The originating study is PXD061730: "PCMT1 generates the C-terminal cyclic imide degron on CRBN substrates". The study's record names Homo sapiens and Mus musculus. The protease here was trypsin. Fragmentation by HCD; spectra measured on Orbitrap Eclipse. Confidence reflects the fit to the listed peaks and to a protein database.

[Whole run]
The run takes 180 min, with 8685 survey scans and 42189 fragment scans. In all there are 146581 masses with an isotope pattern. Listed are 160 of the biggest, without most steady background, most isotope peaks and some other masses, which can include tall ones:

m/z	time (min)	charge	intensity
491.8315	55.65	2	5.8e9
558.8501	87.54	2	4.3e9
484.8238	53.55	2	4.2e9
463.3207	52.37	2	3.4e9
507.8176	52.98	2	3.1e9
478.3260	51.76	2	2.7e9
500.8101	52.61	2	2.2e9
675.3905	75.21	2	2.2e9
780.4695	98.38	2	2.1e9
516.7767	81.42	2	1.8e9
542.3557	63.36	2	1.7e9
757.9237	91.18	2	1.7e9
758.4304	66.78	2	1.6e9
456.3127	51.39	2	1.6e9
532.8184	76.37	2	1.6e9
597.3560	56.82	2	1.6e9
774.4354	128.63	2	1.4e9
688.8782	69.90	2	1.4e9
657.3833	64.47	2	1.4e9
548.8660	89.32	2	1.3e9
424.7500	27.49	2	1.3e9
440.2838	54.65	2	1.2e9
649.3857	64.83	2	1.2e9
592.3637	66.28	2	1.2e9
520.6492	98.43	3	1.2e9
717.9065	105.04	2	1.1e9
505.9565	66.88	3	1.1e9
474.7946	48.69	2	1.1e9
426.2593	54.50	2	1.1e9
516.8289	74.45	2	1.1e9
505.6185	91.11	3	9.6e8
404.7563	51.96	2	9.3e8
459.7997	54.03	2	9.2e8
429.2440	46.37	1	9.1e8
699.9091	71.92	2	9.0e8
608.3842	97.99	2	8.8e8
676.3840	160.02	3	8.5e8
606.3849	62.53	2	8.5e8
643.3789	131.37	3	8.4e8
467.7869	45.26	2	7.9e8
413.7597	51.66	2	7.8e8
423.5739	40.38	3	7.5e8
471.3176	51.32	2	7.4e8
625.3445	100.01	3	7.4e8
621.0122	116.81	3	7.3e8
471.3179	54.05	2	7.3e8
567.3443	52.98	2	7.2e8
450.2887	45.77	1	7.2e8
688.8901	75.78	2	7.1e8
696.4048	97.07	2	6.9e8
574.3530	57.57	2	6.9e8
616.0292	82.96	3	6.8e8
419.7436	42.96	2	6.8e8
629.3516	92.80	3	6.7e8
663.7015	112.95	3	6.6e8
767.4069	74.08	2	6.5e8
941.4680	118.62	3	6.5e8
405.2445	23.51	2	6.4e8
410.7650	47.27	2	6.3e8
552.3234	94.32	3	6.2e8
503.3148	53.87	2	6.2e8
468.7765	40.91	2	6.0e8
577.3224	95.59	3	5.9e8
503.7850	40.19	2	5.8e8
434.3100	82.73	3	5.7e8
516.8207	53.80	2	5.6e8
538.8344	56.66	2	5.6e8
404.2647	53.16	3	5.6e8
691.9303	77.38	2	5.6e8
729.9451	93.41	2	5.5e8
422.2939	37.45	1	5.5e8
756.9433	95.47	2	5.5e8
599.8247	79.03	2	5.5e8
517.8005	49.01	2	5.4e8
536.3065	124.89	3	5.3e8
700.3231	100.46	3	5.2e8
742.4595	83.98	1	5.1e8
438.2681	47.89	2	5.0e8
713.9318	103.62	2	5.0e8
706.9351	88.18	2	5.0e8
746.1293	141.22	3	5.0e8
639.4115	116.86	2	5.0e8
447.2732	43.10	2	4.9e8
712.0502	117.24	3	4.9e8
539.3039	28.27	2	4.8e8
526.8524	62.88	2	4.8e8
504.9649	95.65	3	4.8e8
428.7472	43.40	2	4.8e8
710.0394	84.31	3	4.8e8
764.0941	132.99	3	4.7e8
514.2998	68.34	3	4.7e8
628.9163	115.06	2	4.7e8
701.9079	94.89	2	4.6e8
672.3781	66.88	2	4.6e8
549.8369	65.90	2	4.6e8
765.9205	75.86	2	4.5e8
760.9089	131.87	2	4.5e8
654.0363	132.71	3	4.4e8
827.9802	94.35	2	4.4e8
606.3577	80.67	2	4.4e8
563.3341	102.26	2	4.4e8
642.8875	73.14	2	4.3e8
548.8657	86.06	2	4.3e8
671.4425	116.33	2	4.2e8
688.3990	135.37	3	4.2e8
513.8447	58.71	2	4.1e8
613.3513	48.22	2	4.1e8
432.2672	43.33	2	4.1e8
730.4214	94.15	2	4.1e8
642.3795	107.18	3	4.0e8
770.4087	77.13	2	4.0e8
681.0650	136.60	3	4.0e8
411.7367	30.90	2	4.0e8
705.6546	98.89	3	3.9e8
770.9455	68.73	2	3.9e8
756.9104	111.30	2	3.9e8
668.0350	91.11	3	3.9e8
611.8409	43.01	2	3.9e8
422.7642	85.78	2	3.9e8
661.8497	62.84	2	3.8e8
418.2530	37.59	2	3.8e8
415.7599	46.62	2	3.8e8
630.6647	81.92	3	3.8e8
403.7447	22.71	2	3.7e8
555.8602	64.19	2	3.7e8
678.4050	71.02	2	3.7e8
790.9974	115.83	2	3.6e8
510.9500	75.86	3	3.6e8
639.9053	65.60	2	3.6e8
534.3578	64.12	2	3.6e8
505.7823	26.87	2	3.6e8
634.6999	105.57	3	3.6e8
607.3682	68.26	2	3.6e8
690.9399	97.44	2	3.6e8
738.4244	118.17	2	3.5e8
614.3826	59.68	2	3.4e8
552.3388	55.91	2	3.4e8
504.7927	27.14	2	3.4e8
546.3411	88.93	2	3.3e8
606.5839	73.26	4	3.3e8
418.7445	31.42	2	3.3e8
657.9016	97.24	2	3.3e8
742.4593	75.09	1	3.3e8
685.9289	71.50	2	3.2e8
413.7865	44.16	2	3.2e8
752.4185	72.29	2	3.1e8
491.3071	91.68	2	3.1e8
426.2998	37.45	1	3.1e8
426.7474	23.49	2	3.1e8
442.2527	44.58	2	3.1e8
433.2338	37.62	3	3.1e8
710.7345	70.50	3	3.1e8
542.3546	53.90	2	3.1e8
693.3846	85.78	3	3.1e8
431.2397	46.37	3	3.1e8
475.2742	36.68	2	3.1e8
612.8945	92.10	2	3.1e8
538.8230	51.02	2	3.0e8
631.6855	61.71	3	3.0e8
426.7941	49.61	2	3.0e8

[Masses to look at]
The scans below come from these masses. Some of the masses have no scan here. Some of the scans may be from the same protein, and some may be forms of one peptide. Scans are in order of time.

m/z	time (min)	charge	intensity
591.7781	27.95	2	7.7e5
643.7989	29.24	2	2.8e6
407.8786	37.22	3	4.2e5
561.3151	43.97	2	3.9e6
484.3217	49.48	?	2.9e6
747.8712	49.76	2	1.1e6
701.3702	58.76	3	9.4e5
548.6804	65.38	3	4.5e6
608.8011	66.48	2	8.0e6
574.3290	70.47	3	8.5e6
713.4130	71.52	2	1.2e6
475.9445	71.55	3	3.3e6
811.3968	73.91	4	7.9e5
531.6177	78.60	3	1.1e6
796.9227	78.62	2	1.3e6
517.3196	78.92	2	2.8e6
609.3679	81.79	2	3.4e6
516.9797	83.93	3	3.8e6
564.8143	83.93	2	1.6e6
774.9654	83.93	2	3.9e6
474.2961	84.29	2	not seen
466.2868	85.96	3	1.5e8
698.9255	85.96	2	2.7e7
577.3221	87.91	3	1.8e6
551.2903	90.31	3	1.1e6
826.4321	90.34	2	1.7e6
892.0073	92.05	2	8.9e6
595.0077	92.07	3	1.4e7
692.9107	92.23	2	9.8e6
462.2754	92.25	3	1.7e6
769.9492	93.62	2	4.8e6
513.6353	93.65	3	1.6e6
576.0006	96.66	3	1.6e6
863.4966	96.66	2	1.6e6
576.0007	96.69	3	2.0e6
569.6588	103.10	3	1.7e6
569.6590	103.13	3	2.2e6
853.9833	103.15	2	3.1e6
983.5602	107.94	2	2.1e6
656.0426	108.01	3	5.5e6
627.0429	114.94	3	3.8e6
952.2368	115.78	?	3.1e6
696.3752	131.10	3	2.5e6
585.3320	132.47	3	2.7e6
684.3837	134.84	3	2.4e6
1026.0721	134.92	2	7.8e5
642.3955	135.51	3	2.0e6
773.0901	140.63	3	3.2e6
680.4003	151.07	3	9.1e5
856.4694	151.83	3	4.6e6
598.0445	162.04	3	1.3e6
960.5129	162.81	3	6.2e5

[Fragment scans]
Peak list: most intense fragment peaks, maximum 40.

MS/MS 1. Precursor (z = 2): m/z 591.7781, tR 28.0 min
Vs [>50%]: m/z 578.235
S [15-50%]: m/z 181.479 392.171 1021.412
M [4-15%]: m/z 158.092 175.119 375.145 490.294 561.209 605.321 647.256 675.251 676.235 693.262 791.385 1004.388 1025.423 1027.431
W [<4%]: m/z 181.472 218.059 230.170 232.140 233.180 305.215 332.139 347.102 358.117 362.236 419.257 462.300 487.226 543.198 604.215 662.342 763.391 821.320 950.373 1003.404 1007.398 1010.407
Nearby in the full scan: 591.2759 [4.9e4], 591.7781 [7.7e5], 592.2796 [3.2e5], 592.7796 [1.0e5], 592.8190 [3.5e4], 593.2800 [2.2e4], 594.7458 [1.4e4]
What it could be:
1. [TMTpro]-GGAN[Deamidated]GEC[Carbamidomethyl]GR - 99%
Ion assignments: y_5 = 578.235, y_3 = 392.171, y_6 = 693.262, b_4 = 605.321, y_3-NH3 = 375.145, y_1 = 175.119, b_6 = 791.385, y_6-H2O = 675.251, y_1-NH3 = 158.092, b_3 = 490.294, y_6-NH3 = 676.235, y_5-NH3 = 561.209, b_5 = 662.342, y_2 = 232.140, a_6 = 763.391, y_8 = 821.320, b_2 = 419.257, a_3 = 462.300, internal GEC[Carbamidomethyl] = 347.102, internal C[Carbamidomethyl]G = 218.059, b_1 = 362.236, cleaved tag = 305.215

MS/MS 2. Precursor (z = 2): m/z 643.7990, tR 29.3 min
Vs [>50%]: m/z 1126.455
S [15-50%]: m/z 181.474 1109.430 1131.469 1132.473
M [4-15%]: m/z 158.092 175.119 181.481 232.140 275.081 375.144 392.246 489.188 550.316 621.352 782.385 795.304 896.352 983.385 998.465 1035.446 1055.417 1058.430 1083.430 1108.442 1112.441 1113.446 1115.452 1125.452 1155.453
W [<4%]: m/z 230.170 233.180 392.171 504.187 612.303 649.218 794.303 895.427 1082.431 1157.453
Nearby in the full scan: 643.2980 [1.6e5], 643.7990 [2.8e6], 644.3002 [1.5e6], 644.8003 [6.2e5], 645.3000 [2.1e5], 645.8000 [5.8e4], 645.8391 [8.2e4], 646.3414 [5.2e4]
What it could be:
1. [TMTpro]-STGAC[Carbamidomethyl]NC[Carbamidomethyl]GR - 99%
Ion assignments: y_1 = 175.119, b_4 = 621.352, y_1-NH3 = 158.092, b_3 = 550.316, y_4-NH3 = 489.188, b_1 = 392.246, y_2 = 232.140, y_3-NH3 = 375.144, y_7 = 794.303, y_3 = 392.171, b_6 = 895.427, y_5-NH3 = 649.218

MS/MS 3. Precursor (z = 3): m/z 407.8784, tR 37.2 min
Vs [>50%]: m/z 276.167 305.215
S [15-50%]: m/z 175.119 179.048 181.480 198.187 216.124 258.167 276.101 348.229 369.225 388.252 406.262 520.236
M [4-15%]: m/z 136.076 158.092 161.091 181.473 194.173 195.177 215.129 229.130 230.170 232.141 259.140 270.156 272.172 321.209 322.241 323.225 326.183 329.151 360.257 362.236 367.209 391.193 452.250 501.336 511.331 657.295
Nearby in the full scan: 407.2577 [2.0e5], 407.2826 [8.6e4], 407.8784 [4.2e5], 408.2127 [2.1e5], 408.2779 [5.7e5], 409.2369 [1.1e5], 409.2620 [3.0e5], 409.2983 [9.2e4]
What it could be:
1. [TMTpro]-M[Oxidation]IHEDTR - 99%
Ion assignments: y_2 = 276.167, cleaved tag = 305.215, y_1 = 175.119, y_4 = 520.236, y_1-NH3 = 158.092, y_5 = 657.295, b_1 = 452.250, b_2-CH4SO = 501.336, y_5++ = 329.151, y_2-NH3 = 259.140, y_3 = 391.193

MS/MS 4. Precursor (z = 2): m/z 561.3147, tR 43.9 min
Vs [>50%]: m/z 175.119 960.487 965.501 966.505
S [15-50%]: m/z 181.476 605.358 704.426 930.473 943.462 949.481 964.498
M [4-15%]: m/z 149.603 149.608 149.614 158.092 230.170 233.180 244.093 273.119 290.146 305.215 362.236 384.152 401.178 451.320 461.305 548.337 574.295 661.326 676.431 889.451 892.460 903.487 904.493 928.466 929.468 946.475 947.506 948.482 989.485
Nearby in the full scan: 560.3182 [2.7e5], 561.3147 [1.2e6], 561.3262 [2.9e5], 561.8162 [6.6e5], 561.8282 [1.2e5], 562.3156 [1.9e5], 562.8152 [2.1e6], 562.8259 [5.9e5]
What it could be:
1. [TMTpro]-GVSGVQDR - 99%
Ion assignments: y_1 = 175.119, b_4 = 605.358, b_5 = 704.426, y_1-NH3 = 158.092, a_5 = 676.431, b_1 = 362.236, b_2 = 461.305, y_2-NH3 = 273.119, cleaved tag = 305.215, b_3 = 548.337, y_3-NH3 = 401.178, y_6 = 661.326, y_5 = 574.295, y_2 = 290.146, b_7 = 947.506

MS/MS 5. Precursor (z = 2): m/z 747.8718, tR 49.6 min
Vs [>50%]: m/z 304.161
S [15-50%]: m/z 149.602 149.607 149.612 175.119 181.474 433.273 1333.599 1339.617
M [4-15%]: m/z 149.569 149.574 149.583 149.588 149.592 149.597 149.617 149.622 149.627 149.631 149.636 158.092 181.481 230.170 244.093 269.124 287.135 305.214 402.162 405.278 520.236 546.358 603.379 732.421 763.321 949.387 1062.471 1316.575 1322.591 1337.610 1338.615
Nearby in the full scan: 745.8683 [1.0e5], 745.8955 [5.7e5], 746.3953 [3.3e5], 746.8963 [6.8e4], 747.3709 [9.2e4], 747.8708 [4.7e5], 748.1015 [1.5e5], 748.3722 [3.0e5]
What it could be:
1. [TMTpro]-QIGENETDER - 99%
Ion assignments: y_2 = 304.161, y_1 = 175.119, b_1 = 433.273, y_2-NH3 = 287.135, y_6 = 763.321, y_8 = 949.387, y_9 = 1062.471, cleaved tag = 305.214, y_4 = 520.236, b_3 = 603.379, a_1 = 405.278, b_4 = 732.421, b_2 = 546.358, y_3-NH3 = 402.162, y_1-NH3 = 158.092, internal EN = 244.093

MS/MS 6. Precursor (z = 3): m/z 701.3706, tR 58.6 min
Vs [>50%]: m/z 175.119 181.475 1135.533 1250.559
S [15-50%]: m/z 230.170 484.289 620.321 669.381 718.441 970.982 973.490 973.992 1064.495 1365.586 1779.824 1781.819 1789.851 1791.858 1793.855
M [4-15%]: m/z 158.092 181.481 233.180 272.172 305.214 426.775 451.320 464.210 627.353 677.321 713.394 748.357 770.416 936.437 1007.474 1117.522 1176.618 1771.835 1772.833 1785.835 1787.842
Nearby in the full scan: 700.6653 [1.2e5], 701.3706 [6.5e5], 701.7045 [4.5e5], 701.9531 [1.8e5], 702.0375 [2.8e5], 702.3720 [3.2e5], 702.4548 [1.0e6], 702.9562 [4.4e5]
What it could be:
1. [TMTpro]-K[TMTpro]DDAGASTANVSSDR - 99%
Ion assignments: y_12 = 1135.533, y_1 = 175.119, y_13 = 1250.559, b_3++ = 484.289, y_11 = 1064.495, y_14 = 1365.586, cleaved tag = 305.214, y_9 = 936.437, y_4 = 464.210, y_7 = 748.357, b_10++ = 770.416, b_7++ = 627.353, y_12-H2O = 1117.522, b_9++ = 713.394, y_6 = 677.321, y_10 = 1007.474, y_1-NH3 = 158.092, b_2++ = 426.775

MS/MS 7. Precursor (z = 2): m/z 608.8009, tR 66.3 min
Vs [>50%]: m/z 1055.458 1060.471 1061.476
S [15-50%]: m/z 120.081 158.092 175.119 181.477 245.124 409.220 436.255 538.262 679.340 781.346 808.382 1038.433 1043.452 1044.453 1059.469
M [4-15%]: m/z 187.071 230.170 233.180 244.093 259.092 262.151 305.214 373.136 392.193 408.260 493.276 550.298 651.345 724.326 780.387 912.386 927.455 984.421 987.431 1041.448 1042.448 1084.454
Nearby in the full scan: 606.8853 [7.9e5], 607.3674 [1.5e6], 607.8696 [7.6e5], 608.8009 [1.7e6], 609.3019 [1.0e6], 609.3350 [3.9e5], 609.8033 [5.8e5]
What it could be:
1. [TMTpro]-MGGEEFSR - 99%
Ion assignments: y_1 = 175.119, b_5 = 808.382, y_3 = 409.220, y_4 = 538.262, b_4 = 679.340, imm. F = 120.081, y_7 = 781.346, y_2-NH3 = 245.124, y_1-NH3 = 158.092, b_1 = 436.255, internal GGEE = 373.136, y_3-NH3 = 392.193, cleaved tag = 305.214, a_5 = 780.387, y_2 = 262.151, b_3 = 550.298, a_4 = 651.345, internal GGE = 244.093, a_1 = 408.260, y_6 = 724.326, b_2 = 493.276

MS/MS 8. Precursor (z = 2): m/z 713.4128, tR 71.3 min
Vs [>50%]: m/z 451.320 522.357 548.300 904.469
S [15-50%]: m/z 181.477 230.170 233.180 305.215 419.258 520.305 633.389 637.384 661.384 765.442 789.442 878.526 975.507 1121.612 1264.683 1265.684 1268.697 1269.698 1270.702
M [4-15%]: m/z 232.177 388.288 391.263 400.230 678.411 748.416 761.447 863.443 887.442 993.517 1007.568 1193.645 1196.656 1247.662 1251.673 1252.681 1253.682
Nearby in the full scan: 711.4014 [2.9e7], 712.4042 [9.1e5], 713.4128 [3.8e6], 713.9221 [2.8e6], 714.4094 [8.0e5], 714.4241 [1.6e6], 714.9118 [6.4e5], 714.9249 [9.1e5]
What it could be:
1. [TMTpro]-NELQDAK[TMTpro] - 99%
Ion assignments: b_5 = 904.469, b_2 = 548.300, y_2 = 522.357, y_1 = 451.320, b_3 = 661.384, b_1 = 419.258, b_4 = 789.442, y_3 = 637.384, cleaved tag = 305.215, y_4 = 765.442, a_2 = 520.305, b_6 = 975.507, y_5 = 878.526, a_3 = 633.389, a_4 = 761.447, y_4-NH3 = 748.416, b_5-NH3 = 887.442, y_6 = 1007.568, a_1 = 391.263

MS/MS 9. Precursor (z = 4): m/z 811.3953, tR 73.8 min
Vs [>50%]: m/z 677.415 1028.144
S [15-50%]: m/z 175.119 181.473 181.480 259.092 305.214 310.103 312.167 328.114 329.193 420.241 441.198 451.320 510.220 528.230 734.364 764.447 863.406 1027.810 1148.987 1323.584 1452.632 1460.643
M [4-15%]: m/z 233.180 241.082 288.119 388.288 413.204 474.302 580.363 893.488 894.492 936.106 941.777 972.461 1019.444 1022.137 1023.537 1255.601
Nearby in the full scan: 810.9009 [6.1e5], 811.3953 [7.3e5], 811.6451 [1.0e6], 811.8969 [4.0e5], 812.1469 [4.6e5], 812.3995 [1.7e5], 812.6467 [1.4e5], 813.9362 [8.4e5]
What it could be:
1. [TMTpro]-DQGEEEESSRQEAEEEEVSK[TMTpro]PGR - 90%
Ion assignments: y_3 = 329.193, b_1 = 420.241, b_4 = 734.364, y_1 = 175.119, cleaved tag = 305.214, y_3-NH3 = 312.167, b_5 = 863.406, y_6++ = 474.302, b_15++ = 1019.444, y_22+++ = 941.777

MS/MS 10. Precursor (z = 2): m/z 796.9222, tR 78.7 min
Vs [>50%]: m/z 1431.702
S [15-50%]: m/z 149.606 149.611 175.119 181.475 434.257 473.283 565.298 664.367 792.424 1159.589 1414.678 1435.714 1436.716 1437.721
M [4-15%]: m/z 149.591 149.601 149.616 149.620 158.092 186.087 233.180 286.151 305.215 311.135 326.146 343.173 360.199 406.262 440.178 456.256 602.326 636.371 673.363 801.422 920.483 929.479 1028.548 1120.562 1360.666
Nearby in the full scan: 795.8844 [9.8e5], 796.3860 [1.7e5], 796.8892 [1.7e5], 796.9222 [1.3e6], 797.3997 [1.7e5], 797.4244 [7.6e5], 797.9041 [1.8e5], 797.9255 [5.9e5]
What it could be:
1. [TMTpro]-EMVQQAELGQR - 99%
Ion assignments: y_4 = 473.283, b_1 = 434.257, y_10 = 1159.589, y_1 = 175.119, b_2 = 565.298, b_3 = 664.367, b_4 = 792.424, y_8 = 929.479, a_1 = 406.262, y_9 = 1028.548, b_7 = 1120.562, y_6 = 673.363, b_5 = 920.483, y_7 = 801.422, cleaved tag = 305.215, y_3 = 360.199, y_4-NH3 = 456.256, y_5 = 602.326, y_1-NH3 = 158.092, a_3 = 636.371, internal GQ = 186.087, y_3-NH3 = 343.173, y_2-NH3 = 286.151

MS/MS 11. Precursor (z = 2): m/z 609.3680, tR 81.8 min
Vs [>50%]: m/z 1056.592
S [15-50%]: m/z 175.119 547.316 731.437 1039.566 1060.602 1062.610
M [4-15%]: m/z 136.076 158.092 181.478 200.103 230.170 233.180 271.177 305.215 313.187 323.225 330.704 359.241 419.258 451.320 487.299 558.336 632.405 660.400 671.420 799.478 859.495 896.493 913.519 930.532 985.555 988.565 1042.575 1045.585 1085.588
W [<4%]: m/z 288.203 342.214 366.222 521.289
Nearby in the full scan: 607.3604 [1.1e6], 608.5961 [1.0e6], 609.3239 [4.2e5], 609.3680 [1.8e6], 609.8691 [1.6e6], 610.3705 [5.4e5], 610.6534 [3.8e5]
What it could be:
1. [TMTpro]-NQLAQALR - 99%
Ion assignments: y_1 = 175.119, b_2 = 547.316, b_4 = 731.437, b_3 = 660.400, b_5 = 859.495, cleaved tag = 305.215, b_1 = 419.258, y_1-NH3 = 158.092, y_6 = 671.420, y_7 = 799.478, y_5 = 558.336, y_3 = 359.241, b_6 = 930.532, y_2-NH3 = 271.177, a_3 = 632.405, internal QLA = 313.187, y_4 = 487.299, y_2 = 288.203, y_3-NH3 = 342.214

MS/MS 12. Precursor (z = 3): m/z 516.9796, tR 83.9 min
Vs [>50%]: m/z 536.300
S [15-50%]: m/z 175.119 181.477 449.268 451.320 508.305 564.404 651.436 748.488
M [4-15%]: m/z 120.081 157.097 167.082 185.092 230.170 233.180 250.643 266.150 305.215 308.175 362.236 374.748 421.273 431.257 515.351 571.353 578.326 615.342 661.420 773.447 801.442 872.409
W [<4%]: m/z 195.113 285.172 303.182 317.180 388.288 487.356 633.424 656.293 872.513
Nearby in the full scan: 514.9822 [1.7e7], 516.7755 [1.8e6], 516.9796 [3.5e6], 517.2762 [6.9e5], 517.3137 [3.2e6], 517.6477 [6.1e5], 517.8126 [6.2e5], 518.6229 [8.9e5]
What it could be:
1. [TMTpro]-GSSPPAPSLK[TMTpro] - 99%
Ion assignments: b_3 = 536.300, y_1 = 451.320, y_3 = 651.436, y_2 = 564.404, y_4 = 748.488, b_2 = 449.268, a_3 = 508.305, cleaved tag = 305.215, internal SP-CO = 157.097, internal SP = 185.092, b_1 = 362.236, b_6 = 801.442, a_6 = 773.447, b_2-H2O = 431.257, internal SP-H2O = 167.082, y_4++ = 374.748, internal PPA = 266.150, b_4-H2O = 615.342, a_2 = 421.273, internal PP = 195.113, y_3-H2O = 633.424

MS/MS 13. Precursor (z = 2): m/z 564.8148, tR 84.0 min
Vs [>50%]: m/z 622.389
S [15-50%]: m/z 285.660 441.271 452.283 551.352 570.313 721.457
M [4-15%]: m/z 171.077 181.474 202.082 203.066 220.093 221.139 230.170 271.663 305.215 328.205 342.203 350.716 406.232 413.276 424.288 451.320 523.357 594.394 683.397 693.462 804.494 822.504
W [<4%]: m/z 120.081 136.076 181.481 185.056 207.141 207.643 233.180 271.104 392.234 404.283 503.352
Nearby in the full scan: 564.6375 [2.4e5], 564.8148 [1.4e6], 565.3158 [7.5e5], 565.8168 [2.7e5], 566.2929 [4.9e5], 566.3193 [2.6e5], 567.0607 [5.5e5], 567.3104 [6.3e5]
What it could be:
1. [TMTpro]-FVAVTSSN - 99%
Ion assignments: b_3 = 622.389, b_2 = 551.352, b_1 = 452.283, b_4 = 721.457, y_2 = 220.093, y_2-NH3 = 203.066, cleaved tag = 305.215, a_1 = 424.288, y_2-H2O = 202.082, a_4 = 693.462, b_5-H2O = 804.494, a_2 = 523.357, b_5 = 822.504, a_3 = 594.394, imm. F = 120.081

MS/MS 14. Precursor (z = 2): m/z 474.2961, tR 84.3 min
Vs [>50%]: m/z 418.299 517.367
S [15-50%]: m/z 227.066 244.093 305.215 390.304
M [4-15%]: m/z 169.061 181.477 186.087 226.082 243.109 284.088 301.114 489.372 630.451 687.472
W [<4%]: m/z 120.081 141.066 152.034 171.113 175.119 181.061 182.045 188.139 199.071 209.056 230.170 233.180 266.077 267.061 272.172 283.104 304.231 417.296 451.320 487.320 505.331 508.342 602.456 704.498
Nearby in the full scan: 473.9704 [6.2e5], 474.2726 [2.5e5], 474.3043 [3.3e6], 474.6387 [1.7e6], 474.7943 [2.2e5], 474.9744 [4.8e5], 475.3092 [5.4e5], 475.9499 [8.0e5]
What it could be: no reliable match

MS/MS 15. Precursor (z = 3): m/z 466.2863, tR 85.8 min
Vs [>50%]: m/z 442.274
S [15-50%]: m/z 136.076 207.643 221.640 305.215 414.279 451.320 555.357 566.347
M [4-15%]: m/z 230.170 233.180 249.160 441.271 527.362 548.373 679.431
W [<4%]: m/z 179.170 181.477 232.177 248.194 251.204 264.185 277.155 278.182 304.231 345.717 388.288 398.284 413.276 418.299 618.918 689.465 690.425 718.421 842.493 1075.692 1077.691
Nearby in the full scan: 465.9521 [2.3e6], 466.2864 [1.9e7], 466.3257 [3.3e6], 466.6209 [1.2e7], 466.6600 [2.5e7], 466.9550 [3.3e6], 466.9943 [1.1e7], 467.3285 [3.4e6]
What it could be:
1. NTLIIYLDK[TMTpro] - 90%
Ion assignments: imm. Y = 136.076, y_2 = 566.347, b_5 = 555.357, cleaved tag = 305.215, y_1 = 451.320, y_3 = 679.431, internal IY-CO = 249.160, y_4 = 842.493, b_6 = 718.421, internal IY = 277.155

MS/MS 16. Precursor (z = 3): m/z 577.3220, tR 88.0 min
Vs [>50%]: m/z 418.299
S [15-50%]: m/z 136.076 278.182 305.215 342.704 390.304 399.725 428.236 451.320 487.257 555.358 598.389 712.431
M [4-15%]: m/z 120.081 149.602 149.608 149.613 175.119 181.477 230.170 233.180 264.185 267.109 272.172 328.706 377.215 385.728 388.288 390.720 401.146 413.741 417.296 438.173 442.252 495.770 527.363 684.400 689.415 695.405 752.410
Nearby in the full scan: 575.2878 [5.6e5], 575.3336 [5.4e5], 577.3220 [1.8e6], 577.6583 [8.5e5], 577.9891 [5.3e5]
What it could be:
1. [TMTpro]-IHENGYNFK[TMTpro] - 99%
Ion assignments: b_1 = 418.299, y_1 = 451.320, b_5++ = 428.236, b_2++ = 278.182, b_2 = 555.358, cleaved tag = 305.215, a_1 = 390.304, b_4++ = 399.725, y_2 = 598.389, b_3++ = 342.704, imm. Y = 136.076, y_3 = 712.431, a_2 = 527.363, b_3 = 684.400, imm. F = 120.081, y_3-NH3 = 695.405, internal HE = 267.109, b_4-H2O++ = 390.720, internal HENG = 438.173

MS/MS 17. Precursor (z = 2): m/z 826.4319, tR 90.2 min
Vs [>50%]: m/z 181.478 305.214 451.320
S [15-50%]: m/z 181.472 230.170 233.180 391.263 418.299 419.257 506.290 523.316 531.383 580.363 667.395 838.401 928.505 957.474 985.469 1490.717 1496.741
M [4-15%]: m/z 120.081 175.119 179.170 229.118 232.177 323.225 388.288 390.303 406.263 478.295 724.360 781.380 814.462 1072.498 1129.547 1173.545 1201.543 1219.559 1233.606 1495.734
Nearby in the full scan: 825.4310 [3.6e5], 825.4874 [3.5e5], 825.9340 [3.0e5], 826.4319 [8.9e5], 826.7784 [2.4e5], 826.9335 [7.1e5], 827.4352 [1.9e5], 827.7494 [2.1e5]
What it could be:
1. [TMTpro]-NSW[Dioxidation]GGFSEK[TMTpro] - 90%
Ion assignments: y_1 = 451.320, cleaved tag = 305.214, b_1 = 419.257, y_3 = 667.395, a_6 = 957.474, b_5 = 838.401, b_6 = 985.469, b_2 = 506.290, y_2 = 580.363, a_1 = 391.263, y_6 = 928.505, b_3 = 724.360, b_8 = 1201.543, b_7 = 1072.498, b_4 = 781.380, y_7-NH3 = 1129.547, a_2 = 478.295, y_8 = 1233.606, a_8 = 1173.545, y_4 = 814.462, imm. F = 120.081

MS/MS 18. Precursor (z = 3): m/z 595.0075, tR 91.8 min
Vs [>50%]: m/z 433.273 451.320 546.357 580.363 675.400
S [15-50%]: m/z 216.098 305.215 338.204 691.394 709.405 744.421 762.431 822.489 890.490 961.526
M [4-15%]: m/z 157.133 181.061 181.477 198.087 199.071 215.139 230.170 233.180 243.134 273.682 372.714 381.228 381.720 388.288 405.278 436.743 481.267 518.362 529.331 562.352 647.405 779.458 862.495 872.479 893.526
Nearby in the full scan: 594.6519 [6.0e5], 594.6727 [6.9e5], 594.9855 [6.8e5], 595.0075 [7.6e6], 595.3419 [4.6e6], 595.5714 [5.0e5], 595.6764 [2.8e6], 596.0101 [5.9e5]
What it could be:
1. [TMTpro]-QLESQALEEK[TMTpro] - 99%
Ion assignments: b_1 = 433.273, b_3 = 675.400, b_2 = 546.357, y_1 = 451.320, y_2 = 580.363, y_3 = 709.405, b_5 = 890.490, b_6 = 961.526, b_4 = 762.431, b_4-H2O = 744.421, internal SQ = 216.098, y_4 = 822.489, cleaved tag = 305.215, y_3-H2O = 691.394, internal LE = 243.134, y_2-H2O = 562.352, b_5-H2O = 872.479, a_2 = 518.362, internal LE-CO = 215.139, a_3 = 647.405, a_5 = 862.495, a_1 = 405.278, internal SQ-H2O = 198.087, b_2-NH3 = 529.331, y_5 = 893.526

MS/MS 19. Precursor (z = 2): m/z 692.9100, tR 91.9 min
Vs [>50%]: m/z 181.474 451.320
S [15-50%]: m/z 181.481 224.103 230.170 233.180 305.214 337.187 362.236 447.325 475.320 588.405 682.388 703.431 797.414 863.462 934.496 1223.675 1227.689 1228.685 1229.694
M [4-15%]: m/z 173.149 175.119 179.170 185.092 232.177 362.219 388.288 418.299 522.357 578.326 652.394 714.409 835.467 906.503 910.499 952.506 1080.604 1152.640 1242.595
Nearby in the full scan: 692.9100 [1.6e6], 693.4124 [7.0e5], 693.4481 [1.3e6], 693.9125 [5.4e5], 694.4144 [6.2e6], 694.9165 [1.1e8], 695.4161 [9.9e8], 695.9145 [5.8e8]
What it could be:
1. [TMTpro]-GLLDC[Carbamidomethyl]AK[TMTpro] - 99%
Ion assignments: y_1 = 451.320, b_4 = 703.431, b_1 = 362.236, cleaved tag = 305.214, b_2 = 475.320, y_3 = 682.388, y_4 = 797.414, b_5 = 863.462, a_2 = 447.325, b_3 = 588.405, b_6 = 934.496, a_5 = 835.467, y_2 = 522.357, y_5 = 910.499, a_6 = 906.503

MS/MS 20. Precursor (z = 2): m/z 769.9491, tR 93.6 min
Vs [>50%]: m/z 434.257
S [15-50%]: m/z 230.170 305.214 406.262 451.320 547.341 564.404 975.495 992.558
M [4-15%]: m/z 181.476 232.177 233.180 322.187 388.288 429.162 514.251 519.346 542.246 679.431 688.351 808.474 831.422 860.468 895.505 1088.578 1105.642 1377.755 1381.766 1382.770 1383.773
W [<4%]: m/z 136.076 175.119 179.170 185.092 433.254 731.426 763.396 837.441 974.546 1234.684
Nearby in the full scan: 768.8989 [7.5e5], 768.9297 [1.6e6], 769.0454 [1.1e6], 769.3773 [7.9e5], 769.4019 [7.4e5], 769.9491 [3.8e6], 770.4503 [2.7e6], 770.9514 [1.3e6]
What it could be:
1. [TMTpro]-ELPSEDLK[TMTpro] - 99%
Ion assignments: b_1 = 434.257, b_2 = 547.341, y_6 = 992.558, y_1 = 451.320, y_2 = 564.404, b_6 = 975.495, a_1 = 406.262, cleaved tag = 305.214, a_2 = 519.346, internal PSED = 429.162, y_3 = 679.431, y_7 = 1105.642, internal PSEDL = 542.246, y_5 = 895.505, y_4 = 808.474, b_7 = 1088.578, b_5 = 860.468, b_4 = 731.426, y_6-H2O = 974.546, internal PS = 185.092

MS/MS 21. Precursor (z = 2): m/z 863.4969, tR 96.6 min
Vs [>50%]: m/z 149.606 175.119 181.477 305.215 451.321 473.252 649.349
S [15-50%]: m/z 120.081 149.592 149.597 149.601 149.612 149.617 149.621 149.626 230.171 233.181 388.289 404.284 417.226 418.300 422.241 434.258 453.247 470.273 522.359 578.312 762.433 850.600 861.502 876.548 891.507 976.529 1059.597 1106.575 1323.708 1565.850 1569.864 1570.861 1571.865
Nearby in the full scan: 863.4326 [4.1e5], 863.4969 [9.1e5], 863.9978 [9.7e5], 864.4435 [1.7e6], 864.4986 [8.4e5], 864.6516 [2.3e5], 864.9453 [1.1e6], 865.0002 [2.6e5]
What it could be:
1. [TMTpro]-ESGALVDEVAK[TMTpro] - 99%
Ion assignments: b_4 = 649.349, cleaved tag = 305.215, y_1 = 451.321, b_5 = 762.433, b_1 = 434.258, b_7 = 976.529, y_2 = 522.359, b_3 = 578.312, b_6 = 861.502

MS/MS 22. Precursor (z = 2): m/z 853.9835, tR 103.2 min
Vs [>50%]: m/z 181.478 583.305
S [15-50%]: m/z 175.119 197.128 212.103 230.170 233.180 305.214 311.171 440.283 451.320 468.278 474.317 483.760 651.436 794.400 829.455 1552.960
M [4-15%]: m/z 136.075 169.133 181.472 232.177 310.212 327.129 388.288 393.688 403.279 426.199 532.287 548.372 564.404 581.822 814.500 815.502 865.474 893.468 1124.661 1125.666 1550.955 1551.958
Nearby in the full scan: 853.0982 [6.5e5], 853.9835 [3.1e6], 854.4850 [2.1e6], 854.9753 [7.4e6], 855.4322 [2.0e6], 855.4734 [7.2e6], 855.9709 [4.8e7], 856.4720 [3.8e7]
What it could be:
1. [TMTpro]-YDPNVYSIK[TMTpro] - 99%
Ion assignments: b_2 = 583.305, y_1 = 451.320, cleaved tag = 305.214, y_3 = 651.436, b_4 = 794.400, b_1 = 468.278, internal PNV = 311.171, a_1 = 440.283, y_2 = 564.404, a_5 = 865.474, b_5 = 893.468, y_4 = 814.500, imm. Y = 136.075, internal DPNV = 426.199, y_7 = 1124.661, internal DPN = 327.129

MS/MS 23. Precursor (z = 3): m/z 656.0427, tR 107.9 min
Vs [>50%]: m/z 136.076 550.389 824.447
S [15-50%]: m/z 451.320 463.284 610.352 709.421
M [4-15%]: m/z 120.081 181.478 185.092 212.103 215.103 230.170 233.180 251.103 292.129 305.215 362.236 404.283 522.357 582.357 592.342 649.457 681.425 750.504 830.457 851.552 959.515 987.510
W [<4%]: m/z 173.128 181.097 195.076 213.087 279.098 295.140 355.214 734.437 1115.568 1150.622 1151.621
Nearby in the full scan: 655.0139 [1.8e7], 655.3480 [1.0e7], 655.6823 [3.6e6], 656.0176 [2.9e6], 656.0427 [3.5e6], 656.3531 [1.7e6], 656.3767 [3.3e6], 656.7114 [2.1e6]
What it could be:
1. [TMTpro]-GTFVDYQTTVVK[TMTpro] - 99%
Ion assignments: b_5 = 824.447, y_2 = 550.389, imm. Y = 136.076, y_1 = 451.320, b_3 = 610.352, b_4 = 709.421, b_2 = 463.284, internal DY-CO = 251.103, b_6 = 987.510, y_3 = 649.457, a_3 = 582.357, cleaved tag = 305.215, y_4 = 750.504, internal YQ = 292.129, a_4 = 681.425, imm. F = 120.081, internal VD = 215.103, a_6 = 959.515, b_1 = 362.236, y_5 = 851.552, b_3-H2O = 592.342, internal DY = 279.098, b_7 = 1115.568

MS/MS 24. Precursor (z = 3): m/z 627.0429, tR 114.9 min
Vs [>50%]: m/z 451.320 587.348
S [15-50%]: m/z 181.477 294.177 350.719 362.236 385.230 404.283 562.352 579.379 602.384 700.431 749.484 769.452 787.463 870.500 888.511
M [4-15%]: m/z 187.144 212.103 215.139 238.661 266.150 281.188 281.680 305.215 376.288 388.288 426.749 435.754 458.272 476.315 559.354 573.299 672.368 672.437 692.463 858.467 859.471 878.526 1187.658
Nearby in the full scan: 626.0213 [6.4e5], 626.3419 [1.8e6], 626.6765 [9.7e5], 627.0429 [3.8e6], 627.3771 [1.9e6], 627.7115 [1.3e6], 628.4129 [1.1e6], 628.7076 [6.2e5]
What it could be:
1. [TMTpro]-GPQLSTLEGLQK[TMTpro] - 99%
Ion assignments: b_3 = 587.348, y_1 = 451.320, y_2 = 579.379, b_4 = 700.431, b_6-H2O = 870.500, b_1 = 362.236, y_4 = 749.484, y_2-NH3 = 562.352, b_5-H2O = 769.452, b_6 = 888.511, b_5 = 787.463, cleaved tag = 305.215, a_3 = 559.354, a_4 = 672.437, y_5 = 878.526, internal TL-CO = 187.144, y_3 = 692.463, internal TL = 215.139, y_2-NH3++ = 281.680, b_9 = 1187.658

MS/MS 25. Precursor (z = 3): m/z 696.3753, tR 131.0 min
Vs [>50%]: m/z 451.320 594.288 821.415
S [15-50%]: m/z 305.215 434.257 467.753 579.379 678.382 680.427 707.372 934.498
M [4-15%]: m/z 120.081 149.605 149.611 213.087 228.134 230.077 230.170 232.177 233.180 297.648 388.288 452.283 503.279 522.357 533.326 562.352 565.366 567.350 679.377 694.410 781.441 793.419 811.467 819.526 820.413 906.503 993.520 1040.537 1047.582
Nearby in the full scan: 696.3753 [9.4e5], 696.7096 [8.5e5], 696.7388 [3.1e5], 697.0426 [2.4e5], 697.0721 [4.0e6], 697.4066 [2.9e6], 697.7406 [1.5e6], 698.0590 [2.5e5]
What it could be:
1. [TMTpro]-EC[Carbamidomethyl]LNLLNDMTQK[TMTpro] - 99%
Ion assignments: b_4 = 821.415, y_1 = 451.320, b_2 = 594.288, b_5 = 934.498, b_3 = 707.372, y_3 = 680.427, b_1 = 434.257, cleaved tag = 305.215, y_2 = 579.379, y_2-NH3 = 562.352, a_4 = 793.419, a_5 = 906.503, a_3 = 679.377, internal ND = 230.077, internal LN = 228.134, y_6 = 1040.537, y_4 = 811.467, b_6 = 1047.582

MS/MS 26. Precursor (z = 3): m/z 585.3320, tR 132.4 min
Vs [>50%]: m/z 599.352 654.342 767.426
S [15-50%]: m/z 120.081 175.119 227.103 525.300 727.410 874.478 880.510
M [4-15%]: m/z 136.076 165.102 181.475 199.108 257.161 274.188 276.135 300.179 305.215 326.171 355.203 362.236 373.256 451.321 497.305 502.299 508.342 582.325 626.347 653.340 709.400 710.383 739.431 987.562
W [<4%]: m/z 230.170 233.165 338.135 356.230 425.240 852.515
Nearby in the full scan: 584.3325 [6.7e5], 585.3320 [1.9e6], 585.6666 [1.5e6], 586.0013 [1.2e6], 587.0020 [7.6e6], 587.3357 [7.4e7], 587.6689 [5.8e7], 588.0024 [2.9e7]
What it could be:
1. [TMTpro]-GYELLFQPEVVR - 99%
Ion assignments: b_3 = 654.342, y_5 = 599.352, b_4 = 767.426, imm. F = 120.081, y_7 = 874.478, b_2 = 525.300, b_5 = 880.510, internal PE = 227.103, y_6 = 727.410, y_1 = 175.119, internal PEV = 326.171, a_4 = 739.431, a_3 = 626.347, y_3 = 373.256, y_6-NH3 = 710.383, b_1 = 362.236, y_4 = 502.299, y_5-NH3 = 582.325, internal FQ = 276.135, y_8 = 987.562, a_2 = 497.305, y_6-H2O++ = 355.203, y_5++ = 300.179, imm. Y = 136.076, y_2-NH3 = 257.161, y_6-H2O = 709.400, cleaved tag = 305.215, y_2 = 274.188, internal PE-CO = 199.108, a_5 = 852.515, internal PEVV = 425.240, y_3-NH3 = 356.230

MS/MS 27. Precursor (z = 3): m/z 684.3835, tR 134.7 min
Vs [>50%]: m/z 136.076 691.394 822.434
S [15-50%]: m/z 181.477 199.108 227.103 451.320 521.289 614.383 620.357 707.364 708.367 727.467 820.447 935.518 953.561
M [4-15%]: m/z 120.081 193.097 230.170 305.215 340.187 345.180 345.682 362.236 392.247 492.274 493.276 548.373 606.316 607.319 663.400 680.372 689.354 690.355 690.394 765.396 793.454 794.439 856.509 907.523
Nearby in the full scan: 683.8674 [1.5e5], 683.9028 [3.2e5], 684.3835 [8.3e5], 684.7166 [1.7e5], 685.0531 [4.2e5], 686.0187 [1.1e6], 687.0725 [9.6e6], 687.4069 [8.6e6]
What it could be:
1. [TMTpro]-SEVAMLYPELYK[TMTpro] - 99%
Ion assignments: b_4 = 691.394, b_5 = 822.434, imm. Y = 136.076, y_1 = 451.320, y_2 = 614.383, b_3 = 620.357, internal PE = 227.103, b_6 = 935.518, y_5 = 953.561, y_3 = 727.467, b_2 = 521.289, internal PE-CO = 199.108, internal PEL = 340.187, y_4 = 856.509, a_5 = 794.439, cleaved tag = 305.215, b_1 = 392.247, a_6 = 907.523, a_4 = 663.400

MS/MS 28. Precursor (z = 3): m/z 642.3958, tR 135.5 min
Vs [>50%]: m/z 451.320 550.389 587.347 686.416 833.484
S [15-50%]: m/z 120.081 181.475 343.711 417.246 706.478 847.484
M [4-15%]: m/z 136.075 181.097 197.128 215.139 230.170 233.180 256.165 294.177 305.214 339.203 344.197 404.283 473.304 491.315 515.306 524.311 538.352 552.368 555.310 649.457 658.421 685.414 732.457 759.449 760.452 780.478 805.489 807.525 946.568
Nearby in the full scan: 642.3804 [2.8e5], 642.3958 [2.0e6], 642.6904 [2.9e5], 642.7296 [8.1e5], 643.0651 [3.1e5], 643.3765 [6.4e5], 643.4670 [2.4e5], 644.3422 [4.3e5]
What it could be:
1. [TMTpro]-PANVFITATGVVK[TMTpro] - 99%
Ion assignments: b_4 = 686.416, b_3 = 587.347, b_5 = 833.484, y_1 = 451.320, y_2 = 550.389, imm. F = 120.081, y_4 = 706.478, a_4 = 658.421, y_5 = 807.525, cleaved tag = 305.214, b_2 = 473.304, b_6 = 946.568, y_3 = 649.457, a_5 = 805.489, internal IT-H2O = 197.128, internal IT = 215.139, internal GVV = 256.165

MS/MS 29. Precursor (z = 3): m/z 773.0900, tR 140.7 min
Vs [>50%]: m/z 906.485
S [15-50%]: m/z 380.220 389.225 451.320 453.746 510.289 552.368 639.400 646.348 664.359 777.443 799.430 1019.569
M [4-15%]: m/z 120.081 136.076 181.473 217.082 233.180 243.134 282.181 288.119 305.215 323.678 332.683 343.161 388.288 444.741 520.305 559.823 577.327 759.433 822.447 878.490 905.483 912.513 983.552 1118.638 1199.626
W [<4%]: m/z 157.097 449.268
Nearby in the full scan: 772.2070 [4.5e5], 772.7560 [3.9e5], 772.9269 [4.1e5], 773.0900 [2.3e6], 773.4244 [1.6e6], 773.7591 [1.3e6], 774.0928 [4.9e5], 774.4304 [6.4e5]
What it could be:
1. [TMTpro]-GSAGSLELVSEALC[Carbamidomethyl]STK[TMTpro] - 99%
Ion assignments: b_7 = 906.485, b_5 = 664.359, b_8 = 1019.569, y_1 = 451.320, b_6 = 777.443, y_4 = 799.430, y_3 = 639.400, b_5-H2O = 646.348, y_2 = 552.368, y_5 = 912.513, b_4 = 577.327, internal LE = 243.134, internal SEA = 288.119, b_9 = 1118.638, cleaved tag = 305.215, internal SE = 217.082, y_6 = 983.552, a_7 = 878.490, b_3 = 520.305, b_6-H2O = 759.433, y_8 = 1199.626, b_2 = 449.268

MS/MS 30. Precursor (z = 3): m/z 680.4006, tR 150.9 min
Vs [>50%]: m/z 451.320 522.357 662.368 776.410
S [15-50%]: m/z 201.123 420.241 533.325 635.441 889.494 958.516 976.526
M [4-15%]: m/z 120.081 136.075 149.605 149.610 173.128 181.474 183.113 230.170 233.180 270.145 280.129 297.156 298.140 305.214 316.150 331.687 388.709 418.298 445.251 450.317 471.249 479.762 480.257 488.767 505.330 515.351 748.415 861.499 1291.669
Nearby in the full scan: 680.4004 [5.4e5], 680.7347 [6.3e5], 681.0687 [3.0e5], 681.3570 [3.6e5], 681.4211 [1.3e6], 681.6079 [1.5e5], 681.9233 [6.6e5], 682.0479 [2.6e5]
What it could be:
1. [TMTpro]-DLENLSLSDLIAK[TMTpro] - 99%
Ion assignments: b_4 = 776.410, y_2 = 522.357, y_1 = 451.320, b_3 = 662.368, b_6-H2O = 958.516, b_2 = 533.325, y_3 = 635.441, b_1 = 420.241, b_5 = 889.494, b_6 = 976.526, internal LS = 201.123, internal LS-CO = 173.128, cleaved tag = 305.214, b_9 = 1291.669, a_5 = 861.499, internal LSD = 316.150, internal LS-H2O = 183.113, a_2 = 505.330, a_4 = 748.415, internal LSD-H2O = 298.140

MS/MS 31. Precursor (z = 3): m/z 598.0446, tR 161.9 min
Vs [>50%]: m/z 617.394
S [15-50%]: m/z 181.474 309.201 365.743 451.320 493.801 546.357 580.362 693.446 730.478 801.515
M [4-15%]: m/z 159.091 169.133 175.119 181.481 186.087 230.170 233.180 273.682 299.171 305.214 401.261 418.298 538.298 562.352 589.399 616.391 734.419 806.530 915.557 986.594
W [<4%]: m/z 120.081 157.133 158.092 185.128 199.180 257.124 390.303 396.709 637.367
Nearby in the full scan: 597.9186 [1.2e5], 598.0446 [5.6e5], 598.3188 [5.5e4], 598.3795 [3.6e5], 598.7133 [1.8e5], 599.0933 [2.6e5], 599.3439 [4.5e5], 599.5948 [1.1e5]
What it could be:
1. [TMTpro]-LQALANALLEK[TMTpro] - 99%
Ion assignments: b_3 = 617.394, y_2 = 580.362, y_1 = 451.320, b_4 = 730.478, b_2 = 546.357, y_3 = 693.446, b_5 = 801.515, b_1 = 418.298, b_6 = 915.557, b_7 = 986.594, internal AN = 186.087, cleaved tag = 305.214, y_4 = 806.530, y_2-H2O = 562.352, a_3 = 589.399, internal LAN = 299.171, internal AN-CO = 158.092, internal ANA = 257.124, a_1 = 390.303, internal AL = 185.128, internal AL-CO = 157.133

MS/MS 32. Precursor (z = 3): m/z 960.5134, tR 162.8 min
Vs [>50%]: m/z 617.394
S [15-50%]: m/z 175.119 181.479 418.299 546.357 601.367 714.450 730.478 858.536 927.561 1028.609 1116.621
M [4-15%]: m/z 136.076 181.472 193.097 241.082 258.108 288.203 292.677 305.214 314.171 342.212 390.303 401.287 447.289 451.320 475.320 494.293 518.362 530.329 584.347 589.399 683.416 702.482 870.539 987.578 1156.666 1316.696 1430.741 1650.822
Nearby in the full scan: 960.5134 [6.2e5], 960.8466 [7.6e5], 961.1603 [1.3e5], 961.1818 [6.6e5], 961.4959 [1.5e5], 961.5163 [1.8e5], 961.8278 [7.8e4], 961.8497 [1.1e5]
What it could be:
1. [TMTpro]-IGAAIQEELGYNC[Carbamidomethyl]QTGGVIAEILR - 99%
Ion assignments: b_4 = 617.394, b_5 = 730.478, b_3 = 546.357, y_9 = 927.561, y_10 = 1028.609, b_1 = 418.299, b_6 = 858.536, y_1 = 175.119, y_6 = 714.450, y_5 = 601.367, b_8 = 1116.621, imm. Y = 136.076, b_2 = 475.320, y_3 = 401.287, y_13 = 1430.741, b_7 = 987.578, y_12 = 1316.696, internal QE = 258.108, y_11 = 1156.666, y_8 = 870.539, a_5 = 702.482, y_15 = 1650.822, y_5-NH3++ = 292.677, a_1 = 390.303, internal IAE = 314.171, cleaved tag = 305.214, a_4 = 589.399, y_4 = 530.329, a_3 = 518.362, y_2 = 288.203

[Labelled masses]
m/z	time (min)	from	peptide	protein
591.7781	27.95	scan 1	[TMTpro]-GGAN[Deamidated]GEC[Carbamidomethyl]GR	Hcn2
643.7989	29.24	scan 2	[TMTpro]-STGAC[Carbamidomethyl]NC[Carbamidomethyl]GR	Smg8
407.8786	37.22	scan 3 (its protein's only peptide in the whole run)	[TMTpro]-M[Oxidation]IHEDTR	Pogz (rests on one peptide)
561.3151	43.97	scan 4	[TMTpro]-GVSGVQDR	Dpysl5
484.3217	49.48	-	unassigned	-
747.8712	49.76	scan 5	[TMTpro]-QIGENETDER	Tln2
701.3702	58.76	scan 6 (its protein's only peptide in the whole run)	[TMTpro]-K[TMTpro]DDAGASTANVSSDR	Ccdc43 (rests on one peptide)
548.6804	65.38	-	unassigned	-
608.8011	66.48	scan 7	[TMTpro]-MGGEEFSR	Atl1
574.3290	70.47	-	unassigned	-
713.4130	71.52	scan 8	[TMTpro]-NELQDAK[TMTpro]	Tln2
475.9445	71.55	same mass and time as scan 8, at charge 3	[TMTpro]-NELQDAK[TMTpro]	Tln2
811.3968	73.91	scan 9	[TMTpro]-DQGEEEESSRQEAEEEEVSK[TMTpro]PGR	Abca7
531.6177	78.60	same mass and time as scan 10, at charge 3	[TMTpro]-EMVQQAELGQR	Hcn2
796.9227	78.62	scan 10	[TMTpro]-EMVQQAELGQR	Hcn2
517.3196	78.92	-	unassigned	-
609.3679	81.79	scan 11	[TMTpro]-NQLAQALR	Smg8
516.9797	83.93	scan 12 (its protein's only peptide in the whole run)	[TMTpro]-GSSPPAPSLK[TMTpro]	Sorl1 (rests on one peptide)
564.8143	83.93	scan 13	[TMTpro]-FVAVTSSN	Dpysl5
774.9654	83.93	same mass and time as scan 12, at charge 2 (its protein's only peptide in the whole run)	[TMTpro]-GSSPPAPSLK[TMTpro]	Sorl1 (rests on one peptide)
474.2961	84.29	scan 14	unassigned	-
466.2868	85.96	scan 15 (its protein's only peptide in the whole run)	NTLIIYLDK[TMTpro]	C3 (rests on one peptide)
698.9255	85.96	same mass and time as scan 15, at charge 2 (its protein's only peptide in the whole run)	NTLIIYLDK[TMTpro]	C3 (rests on one peptide)
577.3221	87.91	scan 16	[TMTpro]-IHENGYNFK[TMTpro]	Nek7 (or a close relative)
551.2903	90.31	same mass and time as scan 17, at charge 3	[TMTpro]-NSW[Dioxidation]GGFSEK[TMTpro]	Atl1
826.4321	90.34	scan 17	[TMTpro]-NSW[Dioxidation]GGFSEK[TMTpro]	Atl1
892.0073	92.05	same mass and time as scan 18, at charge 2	[TMTpro]-QLESQALEEK[TMTpro]	Metap2
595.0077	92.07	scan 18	[TMTpro]-QLESQALEEK[TMTpro]	Metap2
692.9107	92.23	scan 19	[TMTpro]-GLLDC[Carbamidomethyl]AK[TMTpro]	Slc25a23
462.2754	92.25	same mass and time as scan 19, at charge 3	[TMTpro]-GLLDC[Carbamidomethyl]AK[TMTpro]	Slc25a23
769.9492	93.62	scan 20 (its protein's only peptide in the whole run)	[TMTpro]-ELPSEDLK[TMTpro]	Tex2 (rests on one peptide)
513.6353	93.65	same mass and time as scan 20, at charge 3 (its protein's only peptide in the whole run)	[TMTpro]-ELPSEDLK[TMTpro]	Tex2 (rests on one peptide)
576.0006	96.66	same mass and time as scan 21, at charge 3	[TMTpro]-ESGALVDEVAK[TMTpro]	Metap2
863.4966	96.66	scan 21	[TMTpro]-ESGALVDEVAK[TMTpro]	Metap2
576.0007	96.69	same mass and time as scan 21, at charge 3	[TMTpro]-ESGALVDEVAK[TMTpro]	Metap2
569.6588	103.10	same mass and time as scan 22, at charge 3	[TMTpro]-YDPNVYSIK[TMTpro]	Itgav
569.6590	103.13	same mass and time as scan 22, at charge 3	[TMTpro]-YDPNVYSIK[TMTpro]	Itgav
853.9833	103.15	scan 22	[TMTpro]-YDPNVYSIK[TMTpro]	Itgav
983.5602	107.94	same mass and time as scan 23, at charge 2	[TMTpro]-GTFVDYQTTVVK[TMTpro]	Tln2
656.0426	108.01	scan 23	[TMTpro]-GTFVDYQTTVVK[TMTpro]	Tln2
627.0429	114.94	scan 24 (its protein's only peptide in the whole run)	[TMTpro]-GPQLSTLEGLQK[TMTpro]	Epb41l3 (rests on one peptide)
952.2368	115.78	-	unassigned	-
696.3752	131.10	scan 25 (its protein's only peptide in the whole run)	[TMTpro]-EC[Carbamidomethyl]LNLLNDMTQK[TMTpro]	Ndc1 (rests on one peptide)
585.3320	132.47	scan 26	[TMTpro]-GYELLFQPEVVR	Ctnnd1
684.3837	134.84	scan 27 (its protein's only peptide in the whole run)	[TMTpro]-SEVAMLYPELYK[TMTpro]	Atp9a (rests on one peptide)
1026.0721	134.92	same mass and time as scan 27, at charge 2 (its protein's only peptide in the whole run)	[TMTpro]-SEVAMLYPELYK[TMTpro]	Atp9a (rests on one peptide)
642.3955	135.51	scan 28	[TMTpro]-PANVFITATGVVK[TMTpro]	Nek7 (or a close relative)
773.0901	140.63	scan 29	[TMTpro]-GSAGSLELVSEALC[Carbamidomethyl]STK[TMTpro]	Abca7
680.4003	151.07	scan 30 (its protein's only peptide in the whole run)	[TMTpro]-DLENLSLSDLIAK[TMTpro]	Hbs1l (rests on one peptide)
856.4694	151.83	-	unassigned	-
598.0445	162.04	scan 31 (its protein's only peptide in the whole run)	[TMTpro]-LQALANALLEK[TMTpro]	Spg7 (rests on one peptide)
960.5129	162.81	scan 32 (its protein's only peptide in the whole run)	[TMTpro]-IGAAIQEELGYNC[Carbamidomethyl]QTGGVIAEILR	Nop56 (rests on one peptide)

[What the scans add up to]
- Scans 1 and 10: 2 peptides of Potassium/sodium hyperpolarization-activated cyclic nucleotide-gated channel 2 (Hcn2, O88703). These scans cover residues 76-84 and 673-683 of its 863 residues.
- Scans 2 and 11: 2 peptides of Nonsense-mediated mRNA decay factor SMG8 (Smg8, Q8VE18). These scans cover residues 526-533 and 607-615 of its 991 residues.
- Scans 4 and 13: 2 peptides of Dihydropyrimidinase-related protein 5 (Dpysl5, Q9EQF6). These scans cover residues 347-354 and 373-380 of its 564 residues.
- Scans 5, 8 and 23: 3 peptides of Talin-2 (Tln2, Q71LX4). These scans cover residues 658-667, 1065-1071 and 1800-1811 of its 2375 residues.
- Scans 7 and 17: 2 peptides of Atlastin-1 (Atl1, Q8BH66). These scans cover residues 9-17 and 408-415 of its 558 residues.
- Scans 9 and 29: 2 peptides of ATP-binding cassette sub-family A member 7 (Abca7, Q91V24). These scans cover residues 209-225 and 2117-2139 of its 2159 residues.
- Scans 16 and 28: 2 peptides of Serine/threonine-protein kinase Nek7 (Nek7, Q9ES74). These scans cover residues 164-176 and 208-216 of its 302 residues. Each could also come from a close relative.
- Scans 18 and 21: 2 peptides of Methionine aminopeptidase 2 (Metap2, O08663). These scans cover residues 59-79 of its 478 residues.